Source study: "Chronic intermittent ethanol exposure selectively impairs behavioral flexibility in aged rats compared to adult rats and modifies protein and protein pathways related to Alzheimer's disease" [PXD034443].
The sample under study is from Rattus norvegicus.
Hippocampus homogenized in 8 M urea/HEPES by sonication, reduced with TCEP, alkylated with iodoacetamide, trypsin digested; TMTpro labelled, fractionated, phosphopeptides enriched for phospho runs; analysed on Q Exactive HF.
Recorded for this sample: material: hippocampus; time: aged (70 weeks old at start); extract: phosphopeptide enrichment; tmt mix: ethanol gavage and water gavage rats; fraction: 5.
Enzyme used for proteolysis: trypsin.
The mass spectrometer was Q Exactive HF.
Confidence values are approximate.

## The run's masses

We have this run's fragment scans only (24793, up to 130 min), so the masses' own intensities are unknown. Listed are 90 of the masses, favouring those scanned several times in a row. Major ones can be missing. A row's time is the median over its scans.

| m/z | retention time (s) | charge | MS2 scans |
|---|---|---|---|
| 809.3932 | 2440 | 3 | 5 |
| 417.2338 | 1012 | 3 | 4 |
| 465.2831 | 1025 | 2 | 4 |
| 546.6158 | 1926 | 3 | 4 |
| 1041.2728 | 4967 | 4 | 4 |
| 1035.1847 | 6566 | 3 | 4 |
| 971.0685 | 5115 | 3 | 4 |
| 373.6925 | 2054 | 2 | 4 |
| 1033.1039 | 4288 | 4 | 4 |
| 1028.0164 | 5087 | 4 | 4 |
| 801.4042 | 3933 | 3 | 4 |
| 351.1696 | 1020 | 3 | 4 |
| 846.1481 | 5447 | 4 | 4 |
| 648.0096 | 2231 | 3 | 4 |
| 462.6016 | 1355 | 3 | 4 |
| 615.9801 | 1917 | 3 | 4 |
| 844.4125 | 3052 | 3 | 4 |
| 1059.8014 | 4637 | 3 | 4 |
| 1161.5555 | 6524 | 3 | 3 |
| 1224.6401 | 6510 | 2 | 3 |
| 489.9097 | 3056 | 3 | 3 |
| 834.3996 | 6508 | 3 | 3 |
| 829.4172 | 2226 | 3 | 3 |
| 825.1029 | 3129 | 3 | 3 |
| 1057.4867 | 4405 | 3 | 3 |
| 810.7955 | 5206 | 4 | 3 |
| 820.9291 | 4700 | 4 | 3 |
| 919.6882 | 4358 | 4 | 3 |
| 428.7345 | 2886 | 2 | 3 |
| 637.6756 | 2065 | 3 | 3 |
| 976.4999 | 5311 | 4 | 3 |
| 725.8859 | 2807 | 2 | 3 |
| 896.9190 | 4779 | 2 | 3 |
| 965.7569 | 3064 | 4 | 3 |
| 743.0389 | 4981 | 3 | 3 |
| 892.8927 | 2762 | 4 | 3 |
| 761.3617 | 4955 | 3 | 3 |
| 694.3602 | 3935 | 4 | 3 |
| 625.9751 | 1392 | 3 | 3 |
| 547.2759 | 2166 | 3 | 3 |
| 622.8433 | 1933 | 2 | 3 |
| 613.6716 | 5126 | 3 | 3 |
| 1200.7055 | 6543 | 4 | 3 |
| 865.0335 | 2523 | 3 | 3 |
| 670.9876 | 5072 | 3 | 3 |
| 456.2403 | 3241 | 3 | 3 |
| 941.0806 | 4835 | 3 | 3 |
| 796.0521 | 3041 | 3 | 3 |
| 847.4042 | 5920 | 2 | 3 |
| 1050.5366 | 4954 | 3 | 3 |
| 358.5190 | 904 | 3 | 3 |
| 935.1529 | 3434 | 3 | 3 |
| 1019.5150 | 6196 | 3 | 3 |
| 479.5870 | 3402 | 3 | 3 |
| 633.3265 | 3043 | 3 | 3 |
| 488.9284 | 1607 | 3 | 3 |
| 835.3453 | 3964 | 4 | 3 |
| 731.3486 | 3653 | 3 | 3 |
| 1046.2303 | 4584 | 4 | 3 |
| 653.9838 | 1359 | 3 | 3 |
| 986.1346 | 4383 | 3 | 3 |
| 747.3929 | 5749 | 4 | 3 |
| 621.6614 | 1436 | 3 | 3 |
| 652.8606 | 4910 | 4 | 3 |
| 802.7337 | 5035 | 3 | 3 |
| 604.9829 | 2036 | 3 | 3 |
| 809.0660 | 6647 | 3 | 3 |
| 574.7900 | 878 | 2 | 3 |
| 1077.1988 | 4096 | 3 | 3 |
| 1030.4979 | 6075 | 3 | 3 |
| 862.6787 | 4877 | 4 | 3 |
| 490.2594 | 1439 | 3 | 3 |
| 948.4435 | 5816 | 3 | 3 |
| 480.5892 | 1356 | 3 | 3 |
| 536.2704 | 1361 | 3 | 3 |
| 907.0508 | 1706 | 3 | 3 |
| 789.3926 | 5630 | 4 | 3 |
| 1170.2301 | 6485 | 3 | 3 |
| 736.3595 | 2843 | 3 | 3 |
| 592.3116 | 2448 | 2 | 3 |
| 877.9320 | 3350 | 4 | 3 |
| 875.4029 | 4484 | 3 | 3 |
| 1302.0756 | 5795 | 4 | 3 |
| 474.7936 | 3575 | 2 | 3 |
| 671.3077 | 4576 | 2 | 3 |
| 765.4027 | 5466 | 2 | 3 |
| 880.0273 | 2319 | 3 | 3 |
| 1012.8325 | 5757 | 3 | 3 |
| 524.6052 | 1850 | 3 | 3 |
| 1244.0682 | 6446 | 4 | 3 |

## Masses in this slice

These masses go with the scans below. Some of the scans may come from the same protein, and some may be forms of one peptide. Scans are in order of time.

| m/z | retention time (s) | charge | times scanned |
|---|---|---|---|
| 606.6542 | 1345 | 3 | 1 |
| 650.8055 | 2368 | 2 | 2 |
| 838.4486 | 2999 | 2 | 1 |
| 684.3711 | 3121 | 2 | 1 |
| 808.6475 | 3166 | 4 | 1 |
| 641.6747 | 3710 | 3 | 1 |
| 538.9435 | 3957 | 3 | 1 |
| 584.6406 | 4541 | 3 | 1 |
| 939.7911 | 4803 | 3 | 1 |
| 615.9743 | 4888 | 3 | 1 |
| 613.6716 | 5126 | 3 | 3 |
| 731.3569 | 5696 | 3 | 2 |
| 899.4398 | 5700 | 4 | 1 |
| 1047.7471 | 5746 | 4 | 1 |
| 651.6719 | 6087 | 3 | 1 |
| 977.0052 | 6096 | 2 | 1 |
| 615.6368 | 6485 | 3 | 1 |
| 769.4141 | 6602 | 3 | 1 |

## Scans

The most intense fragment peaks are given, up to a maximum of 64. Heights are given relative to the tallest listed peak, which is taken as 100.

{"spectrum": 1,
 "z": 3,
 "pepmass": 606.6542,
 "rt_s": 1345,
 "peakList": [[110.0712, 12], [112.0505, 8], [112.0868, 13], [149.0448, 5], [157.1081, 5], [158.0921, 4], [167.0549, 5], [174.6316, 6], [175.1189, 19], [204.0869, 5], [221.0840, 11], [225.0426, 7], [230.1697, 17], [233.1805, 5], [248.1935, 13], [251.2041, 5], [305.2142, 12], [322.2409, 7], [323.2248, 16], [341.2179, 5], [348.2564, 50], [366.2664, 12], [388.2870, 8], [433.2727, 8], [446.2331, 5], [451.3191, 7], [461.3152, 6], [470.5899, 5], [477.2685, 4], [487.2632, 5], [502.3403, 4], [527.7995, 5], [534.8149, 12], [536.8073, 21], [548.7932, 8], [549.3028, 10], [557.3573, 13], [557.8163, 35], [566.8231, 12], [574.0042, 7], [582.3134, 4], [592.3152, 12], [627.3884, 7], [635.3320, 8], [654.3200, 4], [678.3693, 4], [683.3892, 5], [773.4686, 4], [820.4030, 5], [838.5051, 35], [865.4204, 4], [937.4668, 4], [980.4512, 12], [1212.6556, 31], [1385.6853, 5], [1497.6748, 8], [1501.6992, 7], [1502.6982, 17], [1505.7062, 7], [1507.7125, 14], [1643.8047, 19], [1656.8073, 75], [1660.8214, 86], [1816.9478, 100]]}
Peptide candidates:
  [TMTpro]-QSDTEDGSSK[TMTpro]R, 90%
Fragment ions: 838.5051 = y5, 175.1189 = y1, 112.0868 = Imm-R-NH3, 980.4512 = b6, 592.3152 = y8^2, 305.2142 = tag ion, 635.3320 = b3, 433.2727 = b1, 1385.6853 = y10, 157.1081 = y1-H2O, 865.4204 = b5, 477.2685 = y6^2, 158.0921 = y1-NH3

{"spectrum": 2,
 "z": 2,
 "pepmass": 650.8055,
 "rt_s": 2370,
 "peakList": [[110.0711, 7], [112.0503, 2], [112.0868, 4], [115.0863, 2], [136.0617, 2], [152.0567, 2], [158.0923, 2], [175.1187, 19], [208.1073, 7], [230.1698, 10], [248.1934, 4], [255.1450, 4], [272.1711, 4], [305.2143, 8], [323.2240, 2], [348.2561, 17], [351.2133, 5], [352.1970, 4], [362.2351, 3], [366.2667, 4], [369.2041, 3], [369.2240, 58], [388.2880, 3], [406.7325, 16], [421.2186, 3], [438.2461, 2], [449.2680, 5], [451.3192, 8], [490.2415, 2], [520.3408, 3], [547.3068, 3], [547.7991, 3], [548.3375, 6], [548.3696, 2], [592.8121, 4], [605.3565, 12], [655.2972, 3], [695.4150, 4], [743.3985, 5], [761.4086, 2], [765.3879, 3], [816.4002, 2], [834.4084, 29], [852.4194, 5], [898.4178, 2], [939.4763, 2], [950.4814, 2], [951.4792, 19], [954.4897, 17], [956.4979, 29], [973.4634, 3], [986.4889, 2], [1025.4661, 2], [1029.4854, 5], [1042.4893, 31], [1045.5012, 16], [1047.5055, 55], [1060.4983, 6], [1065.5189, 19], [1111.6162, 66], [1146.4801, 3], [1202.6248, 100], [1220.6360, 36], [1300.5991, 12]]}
Peptide candidates:
  [TMTpro]-GSVGC[Carbamidomethyl]S[Phospho]PPR, 99%
Fragment ions: 369.2240 = y3, 834.4084 = b6-H3PO4, 175.1187 = y1, 1300.5991 = parent, 605.3565 = b4, 305.2143 = tag ion, 548.3375 = b3, 351.2133 = y3-H2O, 449.2680 = b2, 272.1711 = y2, 112.0868 = Imm-R-NH3, 255.1450 = y2-NH3, 352.1970 = y3-NH3, 520.3408 = a3, 362.2351 = b1, 765.3879 = b5, 655.2972 = y6-H3PO4, 158.0923 = y1-NH3, 438.2461 = y4-H3PO4

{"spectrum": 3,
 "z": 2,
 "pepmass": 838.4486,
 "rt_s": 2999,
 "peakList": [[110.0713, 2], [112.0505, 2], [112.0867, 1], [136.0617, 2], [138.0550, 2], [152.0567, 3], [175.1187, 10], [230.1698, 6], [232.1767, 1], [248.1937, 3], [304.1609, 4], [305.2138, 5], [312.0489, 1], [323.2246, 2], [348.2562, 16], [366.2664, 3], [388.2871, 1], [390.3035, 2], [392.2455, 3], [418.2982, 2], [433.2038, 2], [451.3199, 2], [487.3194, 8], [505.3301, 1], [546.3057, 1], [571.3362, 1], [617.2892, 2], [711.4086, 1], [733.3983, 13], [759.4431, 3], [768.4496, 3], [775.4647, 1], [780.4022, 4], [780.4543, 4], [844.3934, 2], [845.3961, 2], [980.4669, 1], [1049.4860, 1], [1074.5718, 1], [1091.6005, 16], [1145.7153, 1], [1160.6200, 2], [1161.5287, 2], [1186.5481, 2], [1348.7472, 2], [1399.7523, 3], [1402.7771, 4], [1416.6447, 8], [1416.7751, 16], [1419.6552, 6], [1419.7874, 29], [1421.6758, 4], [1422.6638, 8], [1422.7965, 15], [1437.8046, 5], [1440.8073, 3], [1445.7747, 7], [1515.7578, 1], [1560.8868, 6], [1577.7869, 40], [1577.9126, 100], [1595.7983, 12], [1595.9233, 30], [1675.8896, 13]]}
Peptide candidates:
  [TMTpro]-IS[Phospho]PK[TMTpro]EEER, 90%
Fragment ions: 1091.6005 = y6, 1675.8896 = parent, 175.1187 = y1, 487.3194 = b2-H3PO4, 305.2138 = tag ion, 304.1609 = y2, 433.2038 = y3, 1160.6200 = y7-H3PO4, 418.2982 = b1, 390.3035 = a1, 546.3057 = y6^2, 1145.7153 = b5-H3PO4, 112.0867 = Imm-R-NH3, 1074.5718 = y6-NH3

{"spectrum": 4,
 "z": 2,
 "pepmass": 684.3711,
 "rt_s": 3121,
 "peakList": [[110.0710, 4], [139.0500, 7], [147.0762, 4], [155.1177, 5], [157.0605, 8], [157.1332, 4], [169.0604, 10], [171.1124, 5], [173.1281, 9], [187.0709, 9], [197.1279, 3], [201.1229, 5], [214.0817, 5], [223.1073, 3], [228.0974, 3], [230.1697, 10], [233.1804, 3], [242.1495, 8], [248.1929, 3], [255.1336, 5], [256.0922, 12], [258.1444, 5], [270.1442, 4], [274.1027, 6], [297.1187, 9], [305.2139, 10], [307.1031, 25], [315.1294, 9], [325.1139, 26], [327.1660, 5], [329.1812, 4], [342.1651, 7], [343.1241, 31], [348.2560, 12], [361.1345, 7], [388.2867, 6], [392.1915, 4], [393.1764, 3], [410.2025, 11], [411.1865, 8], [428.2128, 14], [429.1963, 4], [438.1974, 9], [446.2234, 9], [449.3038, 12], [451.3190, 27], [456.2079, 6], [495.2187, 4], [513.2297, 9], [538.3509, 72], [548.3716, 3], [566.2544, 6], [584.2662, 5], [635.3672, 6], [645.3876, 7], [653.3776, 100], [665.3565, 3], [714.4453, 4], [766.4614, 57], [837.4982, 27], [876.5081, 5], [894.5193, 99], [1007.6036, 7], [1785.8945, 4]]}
Peptide candidates:
  EGSSIGAIDSK[TMTpro], 99%
Fragment ions: 653.3776 = y3, 894.5193 = y6, 538.3509 = y2, 766.4614 = y4, 343.1241 = b4-H2O, 451.3190 = y1, 837.4982 = y5, 256.0922 = b3-H2O, 169.0604 = b2-H2O, 305.2139 = tag ion, 513.2297 = b6-H2O, 173.1281 = int SI-CO, 187.0709 = b2, 242.1495 = int IGA, 1007.6036 = y7, 361.1345 = b4, 274.1027 = b3, 456.2079 = b5-H2O, 635.3672 = y3-H2O, 876.5081 = y6-H2O, 201.1229 = int SI, 584.2662 = b7-H2O, 258.1444 = int SIG, 171.1124 = int IG, 329.1812 = int SIGA

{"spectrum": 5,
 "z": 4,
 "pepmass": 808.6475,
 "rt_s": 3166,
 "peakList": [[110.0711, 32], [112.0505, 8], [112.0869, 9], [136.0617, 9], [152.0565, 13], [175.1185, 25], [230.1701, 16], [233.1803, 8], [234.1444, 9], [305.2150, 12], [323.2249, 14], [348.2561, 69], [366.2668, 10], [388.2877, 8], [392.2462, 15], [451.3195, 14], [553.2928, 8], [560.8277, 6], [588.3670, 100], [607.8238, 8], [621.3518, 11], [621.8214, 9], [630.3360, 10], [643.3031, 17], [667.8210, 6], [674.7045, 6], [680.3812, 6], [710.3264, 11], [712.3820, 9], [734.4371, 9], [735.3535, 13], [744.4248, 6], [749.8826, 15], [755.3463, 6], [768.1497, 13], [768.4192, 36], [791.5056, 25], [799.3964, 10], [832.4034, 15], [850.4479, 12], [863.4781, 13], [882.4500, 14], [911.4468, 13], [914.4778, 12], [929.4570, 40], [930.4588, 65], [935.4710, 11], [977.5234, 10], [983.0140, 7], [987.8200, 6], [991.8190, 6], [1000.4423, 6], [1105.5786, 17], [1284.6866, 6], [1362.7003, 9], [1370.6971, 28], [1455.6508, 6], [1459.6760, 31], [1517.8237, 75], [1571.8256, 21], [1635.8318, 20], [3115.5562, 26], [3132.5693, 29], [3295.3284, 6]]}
Peptide candidates:
  [TMTpro]-STQLENQHQGAPDTSDLM[Oxidation]S[Phospho]PSK[TMTpro]R, 95%
Fragment ions: 110.0711 = Imm-H, 1370.6971 = b9, 791.5056 = y4, 175.1185 = y1, 1635.8318 = y12-H3PO4, 1105.5786 = b7, 749.8826 = b11^2, 392.2462 = b1, 882.4500 = y14-H3PO4^2, 863.4781 = b5, 305.2150 = tag ion, 621.3518 = b3, 977.5234 = b6, 112.0869 = Imm-R-NH3, 621.8214 = b8^2, 712.3820 = y10-H3PO4^2, 734.4371 = b4, 560.8277 = y7-H3PO4^2

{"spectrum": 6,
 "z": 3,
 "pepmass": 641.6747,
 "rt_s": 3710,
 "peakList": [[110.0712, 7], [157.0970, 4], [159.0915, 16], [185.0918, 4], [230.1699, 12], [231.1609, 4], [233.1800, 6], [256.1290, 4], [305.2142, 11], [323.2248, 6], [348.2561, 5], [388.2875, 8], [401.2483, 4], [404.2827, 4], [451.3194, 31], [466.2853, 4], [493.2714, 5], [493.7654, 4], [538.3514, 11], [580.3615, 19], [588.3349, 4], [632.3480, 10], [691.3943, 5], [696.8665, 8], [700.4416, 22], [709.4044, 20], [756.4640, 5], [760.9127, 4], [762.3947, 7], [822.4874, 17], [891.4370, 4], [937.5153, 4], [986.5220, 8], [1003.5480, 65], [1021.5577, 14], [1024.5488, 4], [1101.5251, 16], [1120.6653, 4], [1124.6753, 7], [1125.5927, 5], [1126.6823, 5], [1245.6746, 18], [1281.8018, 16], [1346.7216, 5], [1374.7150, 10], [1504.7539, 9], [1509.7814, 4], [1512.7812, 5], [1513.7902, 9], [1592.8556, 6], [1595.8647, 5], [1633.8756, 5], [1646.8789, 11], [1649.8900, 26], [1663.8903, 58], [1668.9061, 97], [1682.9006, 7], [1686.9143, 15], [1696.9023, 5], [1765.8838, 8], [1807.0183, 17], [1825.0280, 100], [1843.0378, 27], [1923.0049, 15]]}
Peptide candidates:
  [TMTpro]-RLGS[Phospho]TSDIEEK[TMTpro], 90%
  [TMTpro]-RLGST[Phospho]SDIEEK[TMTpro], 5%
The site of the modification is ambiguous.
Fragment ions under the best match: 1003.5480 = b7-H3PO4, 451.3194 = y1, 700.4416 = b4-H3PO4, 709.4044 = y3, 580.3615 = y2, 1245.6746 = b9-H3PO4, 822.4874 = y4, 1101.5251 = b7, 1923.0049 = parent, 305.2142 = tag ion, 1374.7150 = b10-H3PO4, 691.3943 = y3-H2O, 1125.5927 = y7, 401.2483 = b5-H3PO4^2, 231.1609 = b1^2, 937.5153 = y5, 1024.5488 = y6

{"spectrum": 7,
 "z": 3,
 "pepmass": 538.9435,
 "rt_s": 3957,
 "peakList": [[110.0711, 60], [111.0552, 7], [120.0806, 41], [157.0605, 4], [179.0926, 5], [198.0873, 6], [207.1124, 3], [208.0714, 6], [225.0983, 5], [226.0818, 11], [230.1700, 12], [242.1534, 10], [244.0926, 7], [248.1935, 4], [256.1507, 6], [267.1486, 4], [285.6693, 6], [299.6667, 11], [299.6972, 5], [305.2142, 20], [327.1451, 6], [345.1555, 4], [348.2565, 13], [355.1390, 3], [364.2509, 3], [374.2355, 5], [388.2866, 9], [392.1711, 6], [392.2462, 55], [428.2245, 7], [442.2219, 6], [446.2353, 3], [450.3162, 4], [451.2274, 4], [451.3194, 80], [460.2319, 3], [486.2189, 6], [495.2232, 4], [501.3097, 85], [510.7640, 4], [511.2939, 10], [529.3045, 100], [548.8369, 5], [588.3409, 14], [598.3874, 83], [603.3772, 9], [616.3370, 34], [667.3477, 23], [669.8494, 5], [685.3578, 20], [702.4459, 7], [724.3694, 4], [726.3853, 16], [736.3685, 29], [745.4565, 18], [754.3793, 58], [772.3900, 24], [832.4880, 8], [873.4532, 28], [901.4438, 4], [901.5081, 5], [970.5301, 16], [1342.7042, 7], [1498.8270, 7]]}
Peptide candidates:
  [TMTpro]-SHSS[Phospho]SFFK[TMTpro], 90%
  [TMTpro]-SHS[Phospho]SSFFK[TMTpro], 5%
The site of the modification is ambiguous.
Fragment ions under the best match: 529.3045 = b2, 501.3097 = a2, 598.3874 = y2, 451.3194 = y1, 110.0711 = Imm-H, 392.2462 = b1, 120.0806 = Imm-F, 616.3370 = b3, 772.3900 = b5-H3PO4, 305.2142 = tag ion, 685.3578 = b4-H3PO4, 745.4565 = y3, 588.3409 = a3, 299.6667 = b3-H2O^2, 511.2939 = b2-H2O, 832.4880 = y4, 392.1711 = b4^2, 256.1507 = b2-H2O^2, 901.5081 = y5-H3PO4, 299.6972 = y2^2, 225.0983 = int HS, 460.2319 = b6-H3PO4^2, 364.2509 = a1

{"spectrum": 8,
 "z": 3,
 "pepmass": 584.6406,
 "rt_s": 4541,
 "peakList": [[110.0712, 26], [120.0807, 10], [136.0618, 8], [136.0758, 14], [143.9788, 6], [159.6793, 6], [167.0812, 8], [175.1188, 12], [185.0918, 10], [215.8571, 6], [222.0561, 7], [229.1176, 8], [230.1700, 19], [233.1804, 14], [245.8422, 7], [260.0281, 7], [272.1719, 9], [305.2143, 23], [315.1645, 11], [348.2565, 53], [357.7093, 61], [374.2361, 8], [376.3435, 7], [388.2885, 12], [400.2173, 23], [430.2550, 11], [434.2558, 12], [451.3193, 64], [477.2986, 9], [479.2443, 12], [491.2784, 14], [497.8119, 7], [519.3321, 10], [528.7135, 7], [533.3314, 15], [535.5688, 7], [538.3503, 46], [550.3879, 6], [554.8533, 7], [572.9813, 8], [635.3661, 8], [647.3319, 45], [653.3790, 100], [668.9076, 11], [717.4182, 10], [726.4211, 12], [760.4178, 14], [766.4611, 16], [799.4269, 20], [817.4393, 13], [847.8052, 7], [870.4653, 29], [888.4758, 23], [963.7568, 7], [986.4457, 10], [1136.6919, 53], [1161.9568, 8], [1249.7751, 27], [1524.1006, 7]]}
Relative to scan 4, this peptide measures about 384.17 Da heavier. The peaks in common include scan 4's y1, y2, y3 and y4.
Peptide candidates:
  [TMTpro]-EGS[Phospho]SIGAIDSK[TMTpro], 55%
  [TMTpro]-EGSS[Phospho]IGAIDSK[TMTpro], 45%
The site of the modification is ambiguous.
Fragment ions under the best match: 653.3790 = y3, 451.3193 = y1, 538.3503 = y2, 647.3319 = b4-H3PO4, 888.4758 = b7-H3PO4, 305.2143 = tag ion, 766.4611 = y4, 491.2784 = b2, 760.4178 = b5-H3PO4, 817.4393 = b6-H3PO4, 434.2558 = b1, 986.4457 = b7, 635.3661 = y3-H2O

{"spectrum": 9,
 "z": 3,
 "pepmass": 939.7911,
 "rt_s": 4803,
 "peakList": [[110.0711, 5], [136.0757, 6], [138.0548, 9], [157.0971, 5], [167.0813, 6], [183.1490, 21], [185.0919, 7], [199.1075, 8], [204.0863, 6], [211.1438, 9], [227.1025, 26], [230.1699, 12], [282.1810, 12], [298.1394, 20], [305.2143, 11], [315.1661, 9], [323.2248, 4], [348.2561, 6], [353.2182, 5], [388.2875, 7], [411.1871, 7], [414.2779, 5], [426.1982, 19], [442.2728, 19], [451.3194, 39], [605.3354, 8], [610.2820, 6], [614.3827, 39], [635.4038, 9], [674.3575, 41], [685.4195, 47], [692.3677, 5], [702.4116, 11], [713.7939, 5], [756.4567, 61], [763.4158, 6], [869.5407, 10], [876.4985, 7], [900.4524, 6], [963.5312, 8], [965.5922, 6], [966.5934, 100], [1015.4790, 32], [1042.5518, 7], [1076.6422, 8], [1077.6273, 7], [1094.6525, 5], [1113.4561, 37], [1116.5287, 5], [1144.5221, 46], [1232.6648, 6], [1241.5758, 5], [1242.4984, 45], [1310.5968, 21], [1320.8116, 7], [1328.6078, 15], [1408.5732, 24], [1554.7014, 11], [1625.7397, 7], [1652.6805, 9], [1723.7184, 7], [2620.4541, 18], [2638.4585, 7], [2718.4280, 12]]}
Peptide candidates:
  [TMTpro]-HYS[Phospho]PEDEPSPEAQPIAAYK[TMTpro], 99%
Fragment ions: 966.5934 = y6, 756.4567 = y4, 685.4195 = y3, 1144.5221 = b7-H3PO4, 1242.4984 = b7, 674.3575 = b3-H3PO4, 451.3194 = y1, 614.3827 = y2, 1113.4561 = b6, 1015.4790 = b6-H3PO4, 227.1025 = int PE, 1408.5732 = b9-H2O, 183.1490 = int PI-CO, 298.1394 = int PEA, 426.1982 = int PEAQ, 442.2728 = b1, 1328.6078 = b9-H3PO4, 282.1810 = int PIA, 1554.7014 = b11-H3PO4, 305.2143 = tag ion, 869.5407 = y5, 1652.6805 = b11, 211.1438 = int PI, 605.3354 = b2, 199.1075 = int PE-CO, 185.0919 = int PS, 411.1871 = int EPSP, 1077.6273 = y7-NH3, 1723.7184 = b12, 1625.7397 = b12-H3PO4, 900.4524 = b5-H3PO4, 610.2820 = int PSPEAQ, 136.0757 = Imm-Y, 167.0813 = int PS-H2O, 110.0711 = Imm-H, 353.2182 = int PIAA, 157.0971 = int PS-CO, 414.2779 = a1, 1241.5758 = b8-H3PO4, 713.7939 = b9^2, 1094.6525 = y7

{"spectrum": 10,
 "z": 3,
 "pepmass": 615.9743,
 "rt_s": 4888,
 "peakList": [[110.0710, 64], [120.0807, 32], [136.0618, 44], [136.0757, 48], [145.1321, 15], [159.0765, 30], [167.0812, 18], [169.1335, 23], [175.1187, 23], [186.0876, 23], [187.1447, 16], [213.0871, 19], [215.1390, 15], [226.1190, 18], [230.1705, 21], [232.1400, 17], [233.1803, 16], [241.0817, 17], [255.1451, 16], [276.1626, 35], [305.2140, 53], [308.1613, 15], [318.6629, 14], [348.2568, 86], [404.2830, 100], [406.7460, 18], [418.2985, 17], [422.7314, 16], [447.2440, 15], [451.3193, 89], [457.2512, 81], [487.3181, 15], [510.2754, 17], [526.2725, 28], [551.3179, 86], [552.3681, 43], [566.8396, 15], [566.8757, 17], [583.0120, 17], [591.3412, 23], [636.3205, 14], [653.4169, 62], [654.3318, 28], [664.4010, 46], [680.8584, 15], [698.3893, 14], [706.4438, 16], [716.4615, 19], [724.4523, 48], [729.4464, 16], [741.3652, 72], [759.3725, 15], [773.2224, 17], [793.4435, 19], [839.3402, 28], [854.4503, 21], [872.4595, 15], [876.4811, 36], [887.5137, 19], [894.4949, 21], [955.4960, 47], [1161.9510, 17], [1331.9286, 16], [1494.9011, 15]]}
Peptide candidates:
  [TMTpro]-VM[Oxidation]LETLSQS[Phospho]PQGR, 99%
Fragment ions: 404.2830 = b1, 551.3179 = b2, 457.2512 = y4, 741.3652 = y7-H3PO4, 305.2140 = tag ion, 955.4960 = y9-H3PO4, 664.4010 = b3, 876.4811 = b5-H2O, 526.2725 = y5-H3PO4, 654.3318 = y6-H3PO4, 839.3402 = y7, 175.1187 = y1, 854.4503 = y8-H3PO4, 894.4949 = b5, 793.4435 = b4, 232.1400 = y2, 729.4464 = b4-CH4SO, 487.3181 = b2-CH4SO

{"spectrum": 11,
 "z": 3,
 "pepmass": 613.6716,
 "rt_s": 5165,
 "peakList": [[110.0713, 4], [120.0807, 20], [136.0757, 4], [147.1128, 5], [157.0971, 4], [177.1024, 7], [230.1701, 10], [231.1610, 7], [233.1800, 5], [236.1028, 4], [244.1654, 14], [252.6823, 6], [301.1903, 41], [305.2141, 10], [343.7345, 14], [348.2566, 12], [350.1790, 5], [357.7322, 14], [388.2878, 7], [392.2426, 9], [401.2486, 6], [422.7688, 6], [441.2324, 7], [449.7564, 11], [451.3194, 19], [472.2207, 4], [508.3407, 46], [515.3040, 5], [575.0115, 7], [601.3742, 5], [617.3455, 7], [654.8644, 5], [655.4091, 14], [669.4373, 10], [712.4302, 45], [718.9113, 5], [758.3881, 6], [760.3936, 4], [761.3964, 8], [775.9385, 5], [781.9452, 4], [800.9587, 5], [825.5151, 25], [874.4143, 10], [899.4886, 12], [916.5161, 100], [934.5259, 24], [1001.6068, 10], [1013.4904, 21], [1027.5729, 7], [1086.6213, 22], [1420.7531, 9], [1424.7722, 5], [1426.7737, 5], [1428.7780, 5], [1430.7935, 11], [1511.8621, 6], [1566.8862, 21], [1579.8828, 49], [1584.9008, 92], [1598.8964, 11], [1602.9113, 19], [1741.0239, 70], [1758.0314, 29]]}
Peptide candidates:
  [TMTpro]-RAS[Phospho]LSDIGFGK[TMTpro], 99%
Fragment ions: 916.5161 = b6-H3PO4, 508.3407 = y2, 712.4302 = y4, 301.1903 = b3-H3PO4^2, 825.5151 = y5, 1086.6213 = b8-H3PO4, 120.0807 = Imm-F, 451.3194 = y1, 655.4091 = y3, 357.7322 = b4-H3PO4^2, 305.2141 = tag ion, 231.1610 = b1^2, 617.3455 = b9-H3PO4^2, 1027.5729 = y7, 441.2324 = b5-H2O^2, 401.2486 = b5-H3PO4^2, 601.3742 = b3-H3PO4, 515.3040 = b7-H3PO4^2, 350.1790 = b3^2

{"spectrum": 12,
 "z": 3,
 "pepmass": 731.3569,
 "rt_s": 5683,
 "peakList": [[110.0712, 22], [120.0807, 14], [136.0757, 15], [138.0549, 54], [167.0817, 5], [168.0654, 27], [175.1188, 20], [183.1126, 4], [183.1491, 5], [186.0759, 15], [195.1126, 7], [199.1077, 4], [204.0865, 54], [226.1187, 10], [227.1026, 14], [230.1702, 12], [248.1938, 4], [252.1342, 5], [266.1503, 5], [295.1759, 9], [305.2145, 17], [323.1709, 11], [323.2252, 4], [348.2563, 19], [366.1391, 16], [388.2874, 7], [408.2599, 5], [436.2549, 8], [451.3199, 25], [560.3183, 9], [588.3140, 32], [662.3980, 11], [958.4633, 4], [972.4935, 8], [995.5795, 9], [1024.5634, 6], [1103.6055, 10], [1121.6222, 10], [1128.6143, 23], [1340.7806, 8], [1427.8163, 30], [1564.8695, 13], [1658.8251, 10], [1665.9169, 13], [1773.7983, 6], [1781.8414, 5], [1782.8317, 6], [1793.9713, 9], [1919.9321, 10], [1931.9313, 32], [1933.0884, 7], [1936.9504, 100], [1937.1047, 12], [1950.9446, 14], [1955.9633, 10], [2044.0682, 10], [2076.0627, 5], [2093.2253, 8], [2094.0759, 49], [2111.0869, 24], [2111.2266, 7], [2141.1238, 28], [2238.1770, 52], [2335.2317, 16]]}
Peptide candidates:
  [TMTpro]-MAGS[Phospho]AFDFENMK[TMTpro]R, 90%
Fragment ions: 1128.6143 = y6, 175.1188 = y1, 305.2145 = tag ion, 120.0807 = Imm-F, 1919.9321 = b12-H3PO4, 1658.8251 = y12-H3PO4, 436.2549 = b1, 408.2599 = a1

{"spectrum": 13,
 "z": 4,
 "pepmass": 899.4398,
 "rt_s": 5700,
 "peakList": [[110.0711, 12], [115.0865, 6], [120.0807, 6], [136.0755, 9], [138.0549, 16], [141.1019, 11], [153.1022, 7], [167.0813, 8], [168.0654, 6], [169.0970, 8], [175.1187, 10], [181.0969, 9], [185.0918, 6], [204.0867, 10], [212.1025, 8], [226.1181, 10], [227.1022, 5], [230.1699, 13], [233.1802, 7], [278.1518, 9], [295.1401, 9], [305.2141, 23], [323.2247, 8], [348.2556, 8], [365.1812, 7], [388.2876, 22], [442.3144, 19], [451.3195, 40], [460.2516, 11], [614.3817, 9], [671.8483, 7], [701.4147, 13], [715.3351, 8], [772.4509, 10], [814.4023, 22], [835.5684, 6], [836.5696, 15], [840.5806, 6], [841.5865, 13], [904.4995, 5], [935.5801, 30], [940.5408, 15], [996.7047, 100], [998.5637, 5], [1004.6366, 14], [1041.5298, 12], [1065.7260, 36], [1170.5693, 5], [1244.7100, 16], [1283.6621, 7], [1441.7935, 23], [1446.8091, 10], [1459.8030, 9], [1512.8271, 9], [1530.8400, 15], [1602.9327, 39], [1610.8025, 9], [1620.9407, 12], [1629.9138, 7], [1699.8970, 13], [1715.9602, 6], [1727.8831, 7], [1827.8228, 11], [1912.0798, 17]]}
Peptide candidates:
  [TMTpro]-SS[Phospho]GVWDSPELDRNPAAEAASTEPAASYK[TMTpro], 55%
  [TMTpro]-S[Phospho]SGVWDSPELDRNPAAEAASTEPAASYK[TMTpro], 25%
  [TMTpro]-SSGVWDS[Phospho]PELDRNPAAEAASTEPAASYK[TMTpro], 10%
The site of the modification is ambiguous.
Fragment ions under the best match: 451.3195 = y1, 305.2141 = tag ion, 940.5408 = y6, 701.4147 = y3, 1827.8228 = b13, 772.4509 = y4, 136.0755 = Imm-Y, 614.3817 = y2, 715.3351 = b4

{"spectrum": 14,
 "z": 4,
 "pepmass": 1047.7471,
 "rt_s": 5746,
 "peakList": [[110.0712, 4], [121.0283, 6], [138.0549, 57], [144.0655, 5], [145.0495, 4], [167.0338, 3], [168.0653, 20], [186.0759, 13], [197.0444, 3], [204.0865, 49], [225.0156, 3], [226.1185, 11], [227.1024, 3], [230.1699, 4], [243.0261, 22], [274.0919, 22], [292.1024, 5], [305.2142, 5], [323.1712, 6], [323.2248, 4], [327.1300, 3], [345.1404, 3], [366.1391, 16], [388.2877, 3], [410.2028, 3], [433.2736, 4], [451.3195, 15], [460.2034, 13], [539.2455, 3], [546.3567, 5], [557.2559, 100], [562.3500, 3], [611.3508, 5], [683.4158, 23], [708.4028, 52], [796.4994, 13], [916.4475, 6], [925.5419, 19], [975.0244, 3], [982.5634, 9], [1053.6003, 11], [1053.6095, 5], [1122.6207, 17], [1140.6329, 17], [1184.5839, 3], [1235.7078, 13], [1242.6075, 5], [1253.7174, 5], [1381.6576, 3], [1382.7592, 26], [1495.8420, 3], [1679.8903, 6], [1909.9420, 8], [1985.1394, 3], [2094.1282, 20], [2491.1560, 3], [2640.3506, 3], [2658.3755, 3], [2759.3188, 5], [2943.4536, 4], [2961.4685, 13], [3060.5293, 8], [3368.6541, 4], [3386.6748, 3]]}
Peptide candidates:
  [TMTpro]-QLHIEGASLELS[Phospho]DDDTESK[TMTpro]TSDVNETQPPQSE, 65%
  [TMTpro]-QLHIEGASLELSDDDTESK[TMTpro]TS[Phospho]DVNETQPPQSE, 5%
  [TMTpro]-QLHIEGASLELSDDDTES[Phospho]K[TMTpro]TSDVNETQPPQSE, 5%
The site of the modification is ambiguous.
Fragment ions under the best match: 557.2559 = y5, 1382.7592 = b10, 683.4158 = b3, 925.5419 = b5, 1140.6329 = b8, 1122.6207 = b8-H2O, 796.4994 = b4, 460.2034 = y4, 1235.7078 = b9-H2O, 226.1185 = int QP, 1053.6003 = b7, 982.5634 = b6, 1909.9420 = b15-H3PO4, 1679.8903 = b13-H3PO4, 323.1712 = int QPP, 305.2142 = tag ion, 1253.7174 = b9, 546.3567 = b2, 110.0712 = Imm-H, 433.2736 = b1, 410.2028 = int PPQS, 345.1404 = y3-H2O, 539.2455 = y5-H2O, 1495.8420 = b11

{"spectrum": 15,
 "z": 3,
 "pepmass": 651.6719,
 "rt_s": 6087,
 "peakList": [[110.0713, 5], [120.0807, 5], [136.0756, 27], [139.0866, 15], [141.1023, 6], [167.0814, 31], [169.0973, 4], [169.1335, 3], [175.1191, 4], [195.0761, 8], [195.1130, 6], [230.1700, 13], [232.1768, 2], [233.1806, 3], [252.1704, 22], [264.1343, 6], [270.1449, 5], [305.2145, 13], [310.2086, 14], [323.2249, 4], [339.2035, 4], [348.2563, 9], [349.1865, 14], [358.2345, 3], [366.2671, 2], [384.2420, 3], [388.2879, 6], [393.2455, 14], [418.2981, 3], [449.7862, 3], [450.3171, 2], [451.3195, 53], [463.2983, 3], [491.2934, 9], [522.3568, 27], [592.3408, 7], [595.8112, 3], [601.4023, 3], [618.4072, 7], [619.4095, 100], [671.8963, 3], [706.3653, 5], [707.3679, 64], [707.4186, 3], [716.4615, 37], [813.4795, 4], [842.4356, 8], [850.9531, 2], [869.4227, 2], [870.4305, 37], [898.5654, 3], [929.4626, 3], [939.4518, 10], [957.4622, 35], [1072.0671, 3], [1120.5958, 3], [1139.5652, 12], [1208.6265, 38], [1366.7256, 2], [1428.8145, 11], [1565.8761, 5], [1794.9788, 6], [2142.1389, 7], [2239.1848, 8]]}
Peptide candidates:
  [TMTpro]-WTDYSLS[Phospho]PPAK[TMTpro], 99%
Fragment ions: 619.4095 = y3, 707.3679 = b3, 451.3195 = y1, 870.4305 = b4, 716.4615 = y4, 957.4622 = b5, 522.3568 = y2, 136.0756 = Imm-Y, 310.2086 = y3^2, 393.2455 = y5-H3PO4^2, 305.2145 = tag ion, 1139.5652 = b7-H3PO4, 939.4518 = b5-H2O, 491.2934 = b1, 842.4356 = a4, 592.3408 = b2, 141.1023 = int PA-CO, 195.1130 = int PP, 169.0973 = int PA, 463.2983 = a1, 929.4626 = a5, 898.5654 = y6-H3PO4, 449.7862 = y6-H3PO4^2, 601.4023 = y3-H2O

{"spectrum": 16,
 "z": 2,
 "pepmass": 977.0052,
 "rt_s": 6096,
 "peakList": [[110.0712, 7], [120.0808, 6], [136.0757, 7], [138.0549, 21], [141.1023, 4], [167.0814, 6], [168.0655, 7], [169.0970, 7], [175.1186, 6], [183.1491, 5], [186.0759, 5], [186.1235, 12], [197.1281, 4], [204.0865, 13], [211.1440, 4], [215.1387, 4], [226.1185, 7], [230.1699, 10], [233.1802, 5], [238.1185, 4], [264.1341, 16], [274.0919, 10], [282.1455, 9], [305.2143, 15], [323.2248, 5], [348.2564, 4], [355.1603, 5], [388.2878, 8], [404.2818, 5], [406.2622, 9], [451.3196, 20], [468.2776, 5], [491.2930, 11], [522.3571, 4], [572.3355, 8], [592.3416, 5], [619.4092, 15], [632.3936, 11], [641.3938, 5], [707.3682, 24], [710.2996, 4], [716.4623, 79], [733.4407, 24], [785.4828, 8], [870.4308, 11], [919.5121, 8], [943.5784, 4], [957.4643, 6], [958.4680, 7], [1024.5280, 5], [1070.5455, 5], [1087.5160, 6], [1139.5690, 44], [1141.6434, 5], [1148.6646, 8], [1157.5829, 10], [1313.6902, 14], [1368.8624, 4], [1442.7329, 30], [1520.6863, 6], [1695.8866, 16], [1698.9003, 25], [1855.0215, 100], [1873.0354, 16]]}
The same neutral mass as scan 15, in a different charge state and at about the same time. The peaks in common include that scan's b2, b3, b4, b5, y1, y2, y3 and y4.
Peptide candidates:
  [TMTpro]-WTDYSLS[Phospho]PPAK[TMTpro], 99%
Fragment ions: 716.4623 = y4, 1139.5690 = b7-H3PO4, 707.3682 = b3, 451.3196 = y1, 619.4092 = y3, 305.2143 = tag ion, 491.2930 = b1, 870.4308 = b4, 1148.6646 = y8-H3PO4, 785.4828 = y5-H3PO4, 136.0757 = Imm-Y, 958.4680 = b5 isotope, 957.4643 = b5, 592.3416 = b2, 1070.5455 = b6, 522.3571 = y2

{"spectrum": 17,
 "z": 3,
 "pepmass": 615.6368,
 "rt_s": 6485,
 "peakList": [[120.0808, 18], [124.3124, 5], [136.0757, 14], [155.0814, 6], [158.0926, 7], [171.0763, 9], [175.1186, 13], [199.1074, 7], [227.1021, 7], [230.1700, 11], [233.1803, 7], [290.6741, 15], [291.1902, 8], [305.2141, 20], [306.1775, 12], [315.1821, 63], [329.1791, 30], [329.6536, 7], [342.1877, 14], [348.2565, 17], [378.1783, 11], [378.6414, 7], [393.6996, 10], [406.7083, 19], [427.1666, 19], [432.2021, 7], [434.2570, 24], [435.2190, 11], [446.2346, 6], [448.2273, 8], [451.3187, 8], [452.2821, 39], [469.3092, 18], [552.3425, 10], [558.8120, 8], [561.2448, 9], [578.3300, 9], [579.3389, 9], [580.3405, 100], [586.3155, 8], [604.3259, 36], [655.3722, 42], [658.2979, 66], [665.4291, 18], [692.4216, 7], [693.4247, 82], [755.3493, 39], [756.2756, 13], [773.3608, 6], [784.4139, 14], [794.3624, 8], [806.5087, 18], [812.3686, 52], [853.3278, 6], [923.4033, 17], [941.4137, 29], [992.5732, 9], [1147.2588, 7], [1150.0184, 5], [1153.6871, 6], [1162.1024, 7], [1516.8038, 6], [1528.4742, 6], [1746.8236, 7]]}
Peptide candidates:
  [TMTpro]-FQLLEGPPES[Phospho]MGR, 99%
Fragment ions: 580.3405 = b2, 693.4247 = b3, 658.2979 = y6-H3PO4, 812.3686 = y8-H3PO4, 452.2821 = b1, 755.3493 = y7-H3PO4, 941.4137 = y9-H3PO4, 305.2141 = tag ion, 427.1666 = y7^2, 806.5087 = b4, 665.4291 = a3, 120.0808 = Imm-F, 756.2756 = y6, 175.1186 = y1, 378.1783 = y7-H3PO4^2, 552.3425 = a2, 561.2448 = y5-H3PO4, 992.5732 = b6, 158.0926 = y1-NH3, 199.1074 = int PE-CO, 378.6414 = y6^2, 329.6536 = y6-H3PO4^2, 227.1021 = int PE, 432.2021 = y4-H3PO4, 853.3278 = y7, 155.0814 = int GP

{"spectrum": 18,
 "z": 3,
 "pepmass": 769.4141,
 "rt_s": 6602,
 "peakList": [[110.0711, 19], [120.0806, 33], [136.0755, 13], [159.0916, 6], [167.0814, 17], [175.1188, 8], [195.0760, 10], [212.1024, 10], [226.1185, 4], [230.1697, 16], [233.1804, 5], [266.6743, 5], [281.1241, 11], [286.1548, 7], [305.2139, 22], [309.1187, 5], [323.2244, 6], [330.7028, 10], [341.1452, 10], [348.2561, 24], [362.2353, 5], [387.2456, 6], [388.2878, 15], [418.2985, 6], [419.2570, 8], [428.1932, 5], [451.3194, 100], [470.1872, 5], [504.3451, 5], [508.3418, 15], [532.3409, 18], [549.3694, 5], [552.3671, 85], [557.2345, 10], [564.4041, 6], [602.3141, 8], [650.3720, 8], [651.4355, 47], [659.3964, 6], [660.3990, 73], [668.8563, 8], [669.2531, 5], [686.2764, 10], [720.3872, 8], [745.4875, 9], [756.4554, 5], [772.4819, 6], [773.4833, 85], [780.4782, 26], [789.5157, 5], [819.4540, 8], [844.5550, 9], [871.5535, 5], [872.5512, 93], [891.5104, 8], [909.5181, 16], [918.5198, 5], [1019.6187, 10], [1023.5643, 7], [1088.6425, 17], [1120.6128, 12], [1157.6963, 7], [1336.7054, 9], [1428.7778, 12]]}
Peptide candidates:
  [TMTpro]-GGLQLVFS[Phospho]PNEEVTK[TMTpro], 99%
Fragment ions: 451.3194 = y1, 872.5512 = b6, 552.3671 = y2, 773.4833 = b5, 660.3990 = b4, 651.4355 = y3, 120.0806 = Imm-F, 780.4782 = y4, 305.2139 = tag ion, 532.3409 = b3, 1088.6425 = b8-H3PO4, 909.5181 = y5, 1120.6128 = y7, 1428.7778 = b11-H3PO4, 212.1024 = int PN, 341.1452 = int PNE, 1019.6187 = b7, 844.5550 = a6, 1336.7054 = y9-H3PO4, 745.4875 = a5, 891.5104 = y5-H2O, 668.8563 = y9-H3PO4^2, 419.2570 = b2, 1023.5643 = y6, 470.1872 = int PNEE, 504.3451 = a3, 362.2353 = b1, 756.4554 = b5-NH3

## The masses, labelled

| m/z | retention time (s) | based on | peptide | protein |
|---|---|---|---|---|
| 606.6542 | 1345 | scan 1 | [TMTpro]-QSDTEDGSSK[TMTpro]R | Ppp1r12a |
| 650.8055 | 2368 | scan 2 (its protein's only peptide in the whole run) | [TMTpro]-GSVGC[Carbamidomethyl]S[Phospho]PPR | Polr1d (rests on one peptide) |
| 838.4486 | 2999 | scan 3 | [TMTpro]-IS[Phospho]PK[TMTpro]EEER | Ppp1r12a |
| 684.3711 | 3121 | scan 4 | EGSSIGAIDSK[TMTpro] | Cs |
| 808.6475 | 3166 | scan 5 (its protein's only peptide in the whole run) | [TMTpro]-STQLENQHQGAPDTSDLM[Oxidation]S[Phospho]PSK[TMTpro]R | Ints10 (rests on one peptide) |
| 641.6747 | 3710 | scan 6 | [TMTpro]-RLGS[Phospho]TSDIEEK[TMTpro] (site uncertain) | Ppp1r12a |
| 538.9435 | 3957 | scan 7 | [TMTpro]-SHSS[Phospho]SFFK[TMTpro] (site uncertain) | Ddt |
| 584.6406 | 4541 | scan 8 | [TMTpro]-EGS[Phospho]SIGAIDSK[TMTpro] (site uncertain) | Cs |
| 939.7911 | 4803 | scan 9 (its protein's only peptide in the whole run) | [TMTpro]-HYS[Phospho]PEDEPSPEAQPIAAYK[TMTpro] | Aak1 (rests on one peptide) |
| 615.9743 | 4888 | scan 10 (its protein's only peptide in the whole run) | [TMTpro]-VM[Oxidation]LETLSQS[Phospho]PQGR | Pcbp1 (rests on one peptide) |
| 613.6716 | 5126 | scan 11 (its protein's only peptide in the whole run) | [TMTpro]-RAS[Phospho]LSDIGFGK[TMTpro] | Cdk18 (rests on one peptide) |
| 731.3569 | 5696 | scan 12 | [TMTpro]-MAGS[Phospho]AFDFENMK[TMTpro]R | Gdi1 |
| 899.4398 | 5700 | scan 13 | [TMTpro]-SS[Phospho]GVWDSPELDRNPAAEAASTEPAASYK[TMTpro] (site uncertain) | Arhgef11 |
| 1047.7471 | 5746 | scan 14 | [TMTpro]-QLHIEGASLELS[Phospho]DDDTESK[TMTpro]TSDVNETQPPQSE (uncertain) | Myh10, if the peptide is right |
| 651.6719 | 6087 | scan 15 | [TMTpro]-WTDYSLS[Phospho]PPAK[TMTpro] | Arhgef11 |
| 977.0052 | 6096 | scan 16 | [TMTpro]-WTDYSLS[Phospho]PPAK[TMTpro] | Arhgef11 |
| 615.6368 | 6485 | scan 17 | [TMTpro]-FQLLEGPPES[Phospho]MGR | Gdi1 |
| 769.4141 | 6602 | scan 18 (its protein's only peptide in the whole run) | [TMTpro]-GGLQLVFS[Phospho]PNEEVTK[TMTpro] | Usp9x (rests on one peptide) |

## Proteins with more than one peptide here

- Scans 1, 3 and 6: 3 peptides of Protein phosphatase 1 regulatory subunit 12A (Ppp1r12a, Q10728). These scans cover residues 421-428, 504-514 and 872-882 of its 1032 residues.
- Scans 12 and 17: 2 peptides of Rab GDP dissociation inhibitor alpha (Gdi1, P50398). These scans cover residues 56-68 and 424-436 of its 447 residues.
- Scans 13, 15 and 16: 2 peptides of Rho guanine nucleotide exchange factor 11 (Arhgef11, Q9ES67). These scans cover residues 1298-1325 and 1479-1489 of its 1527 residues.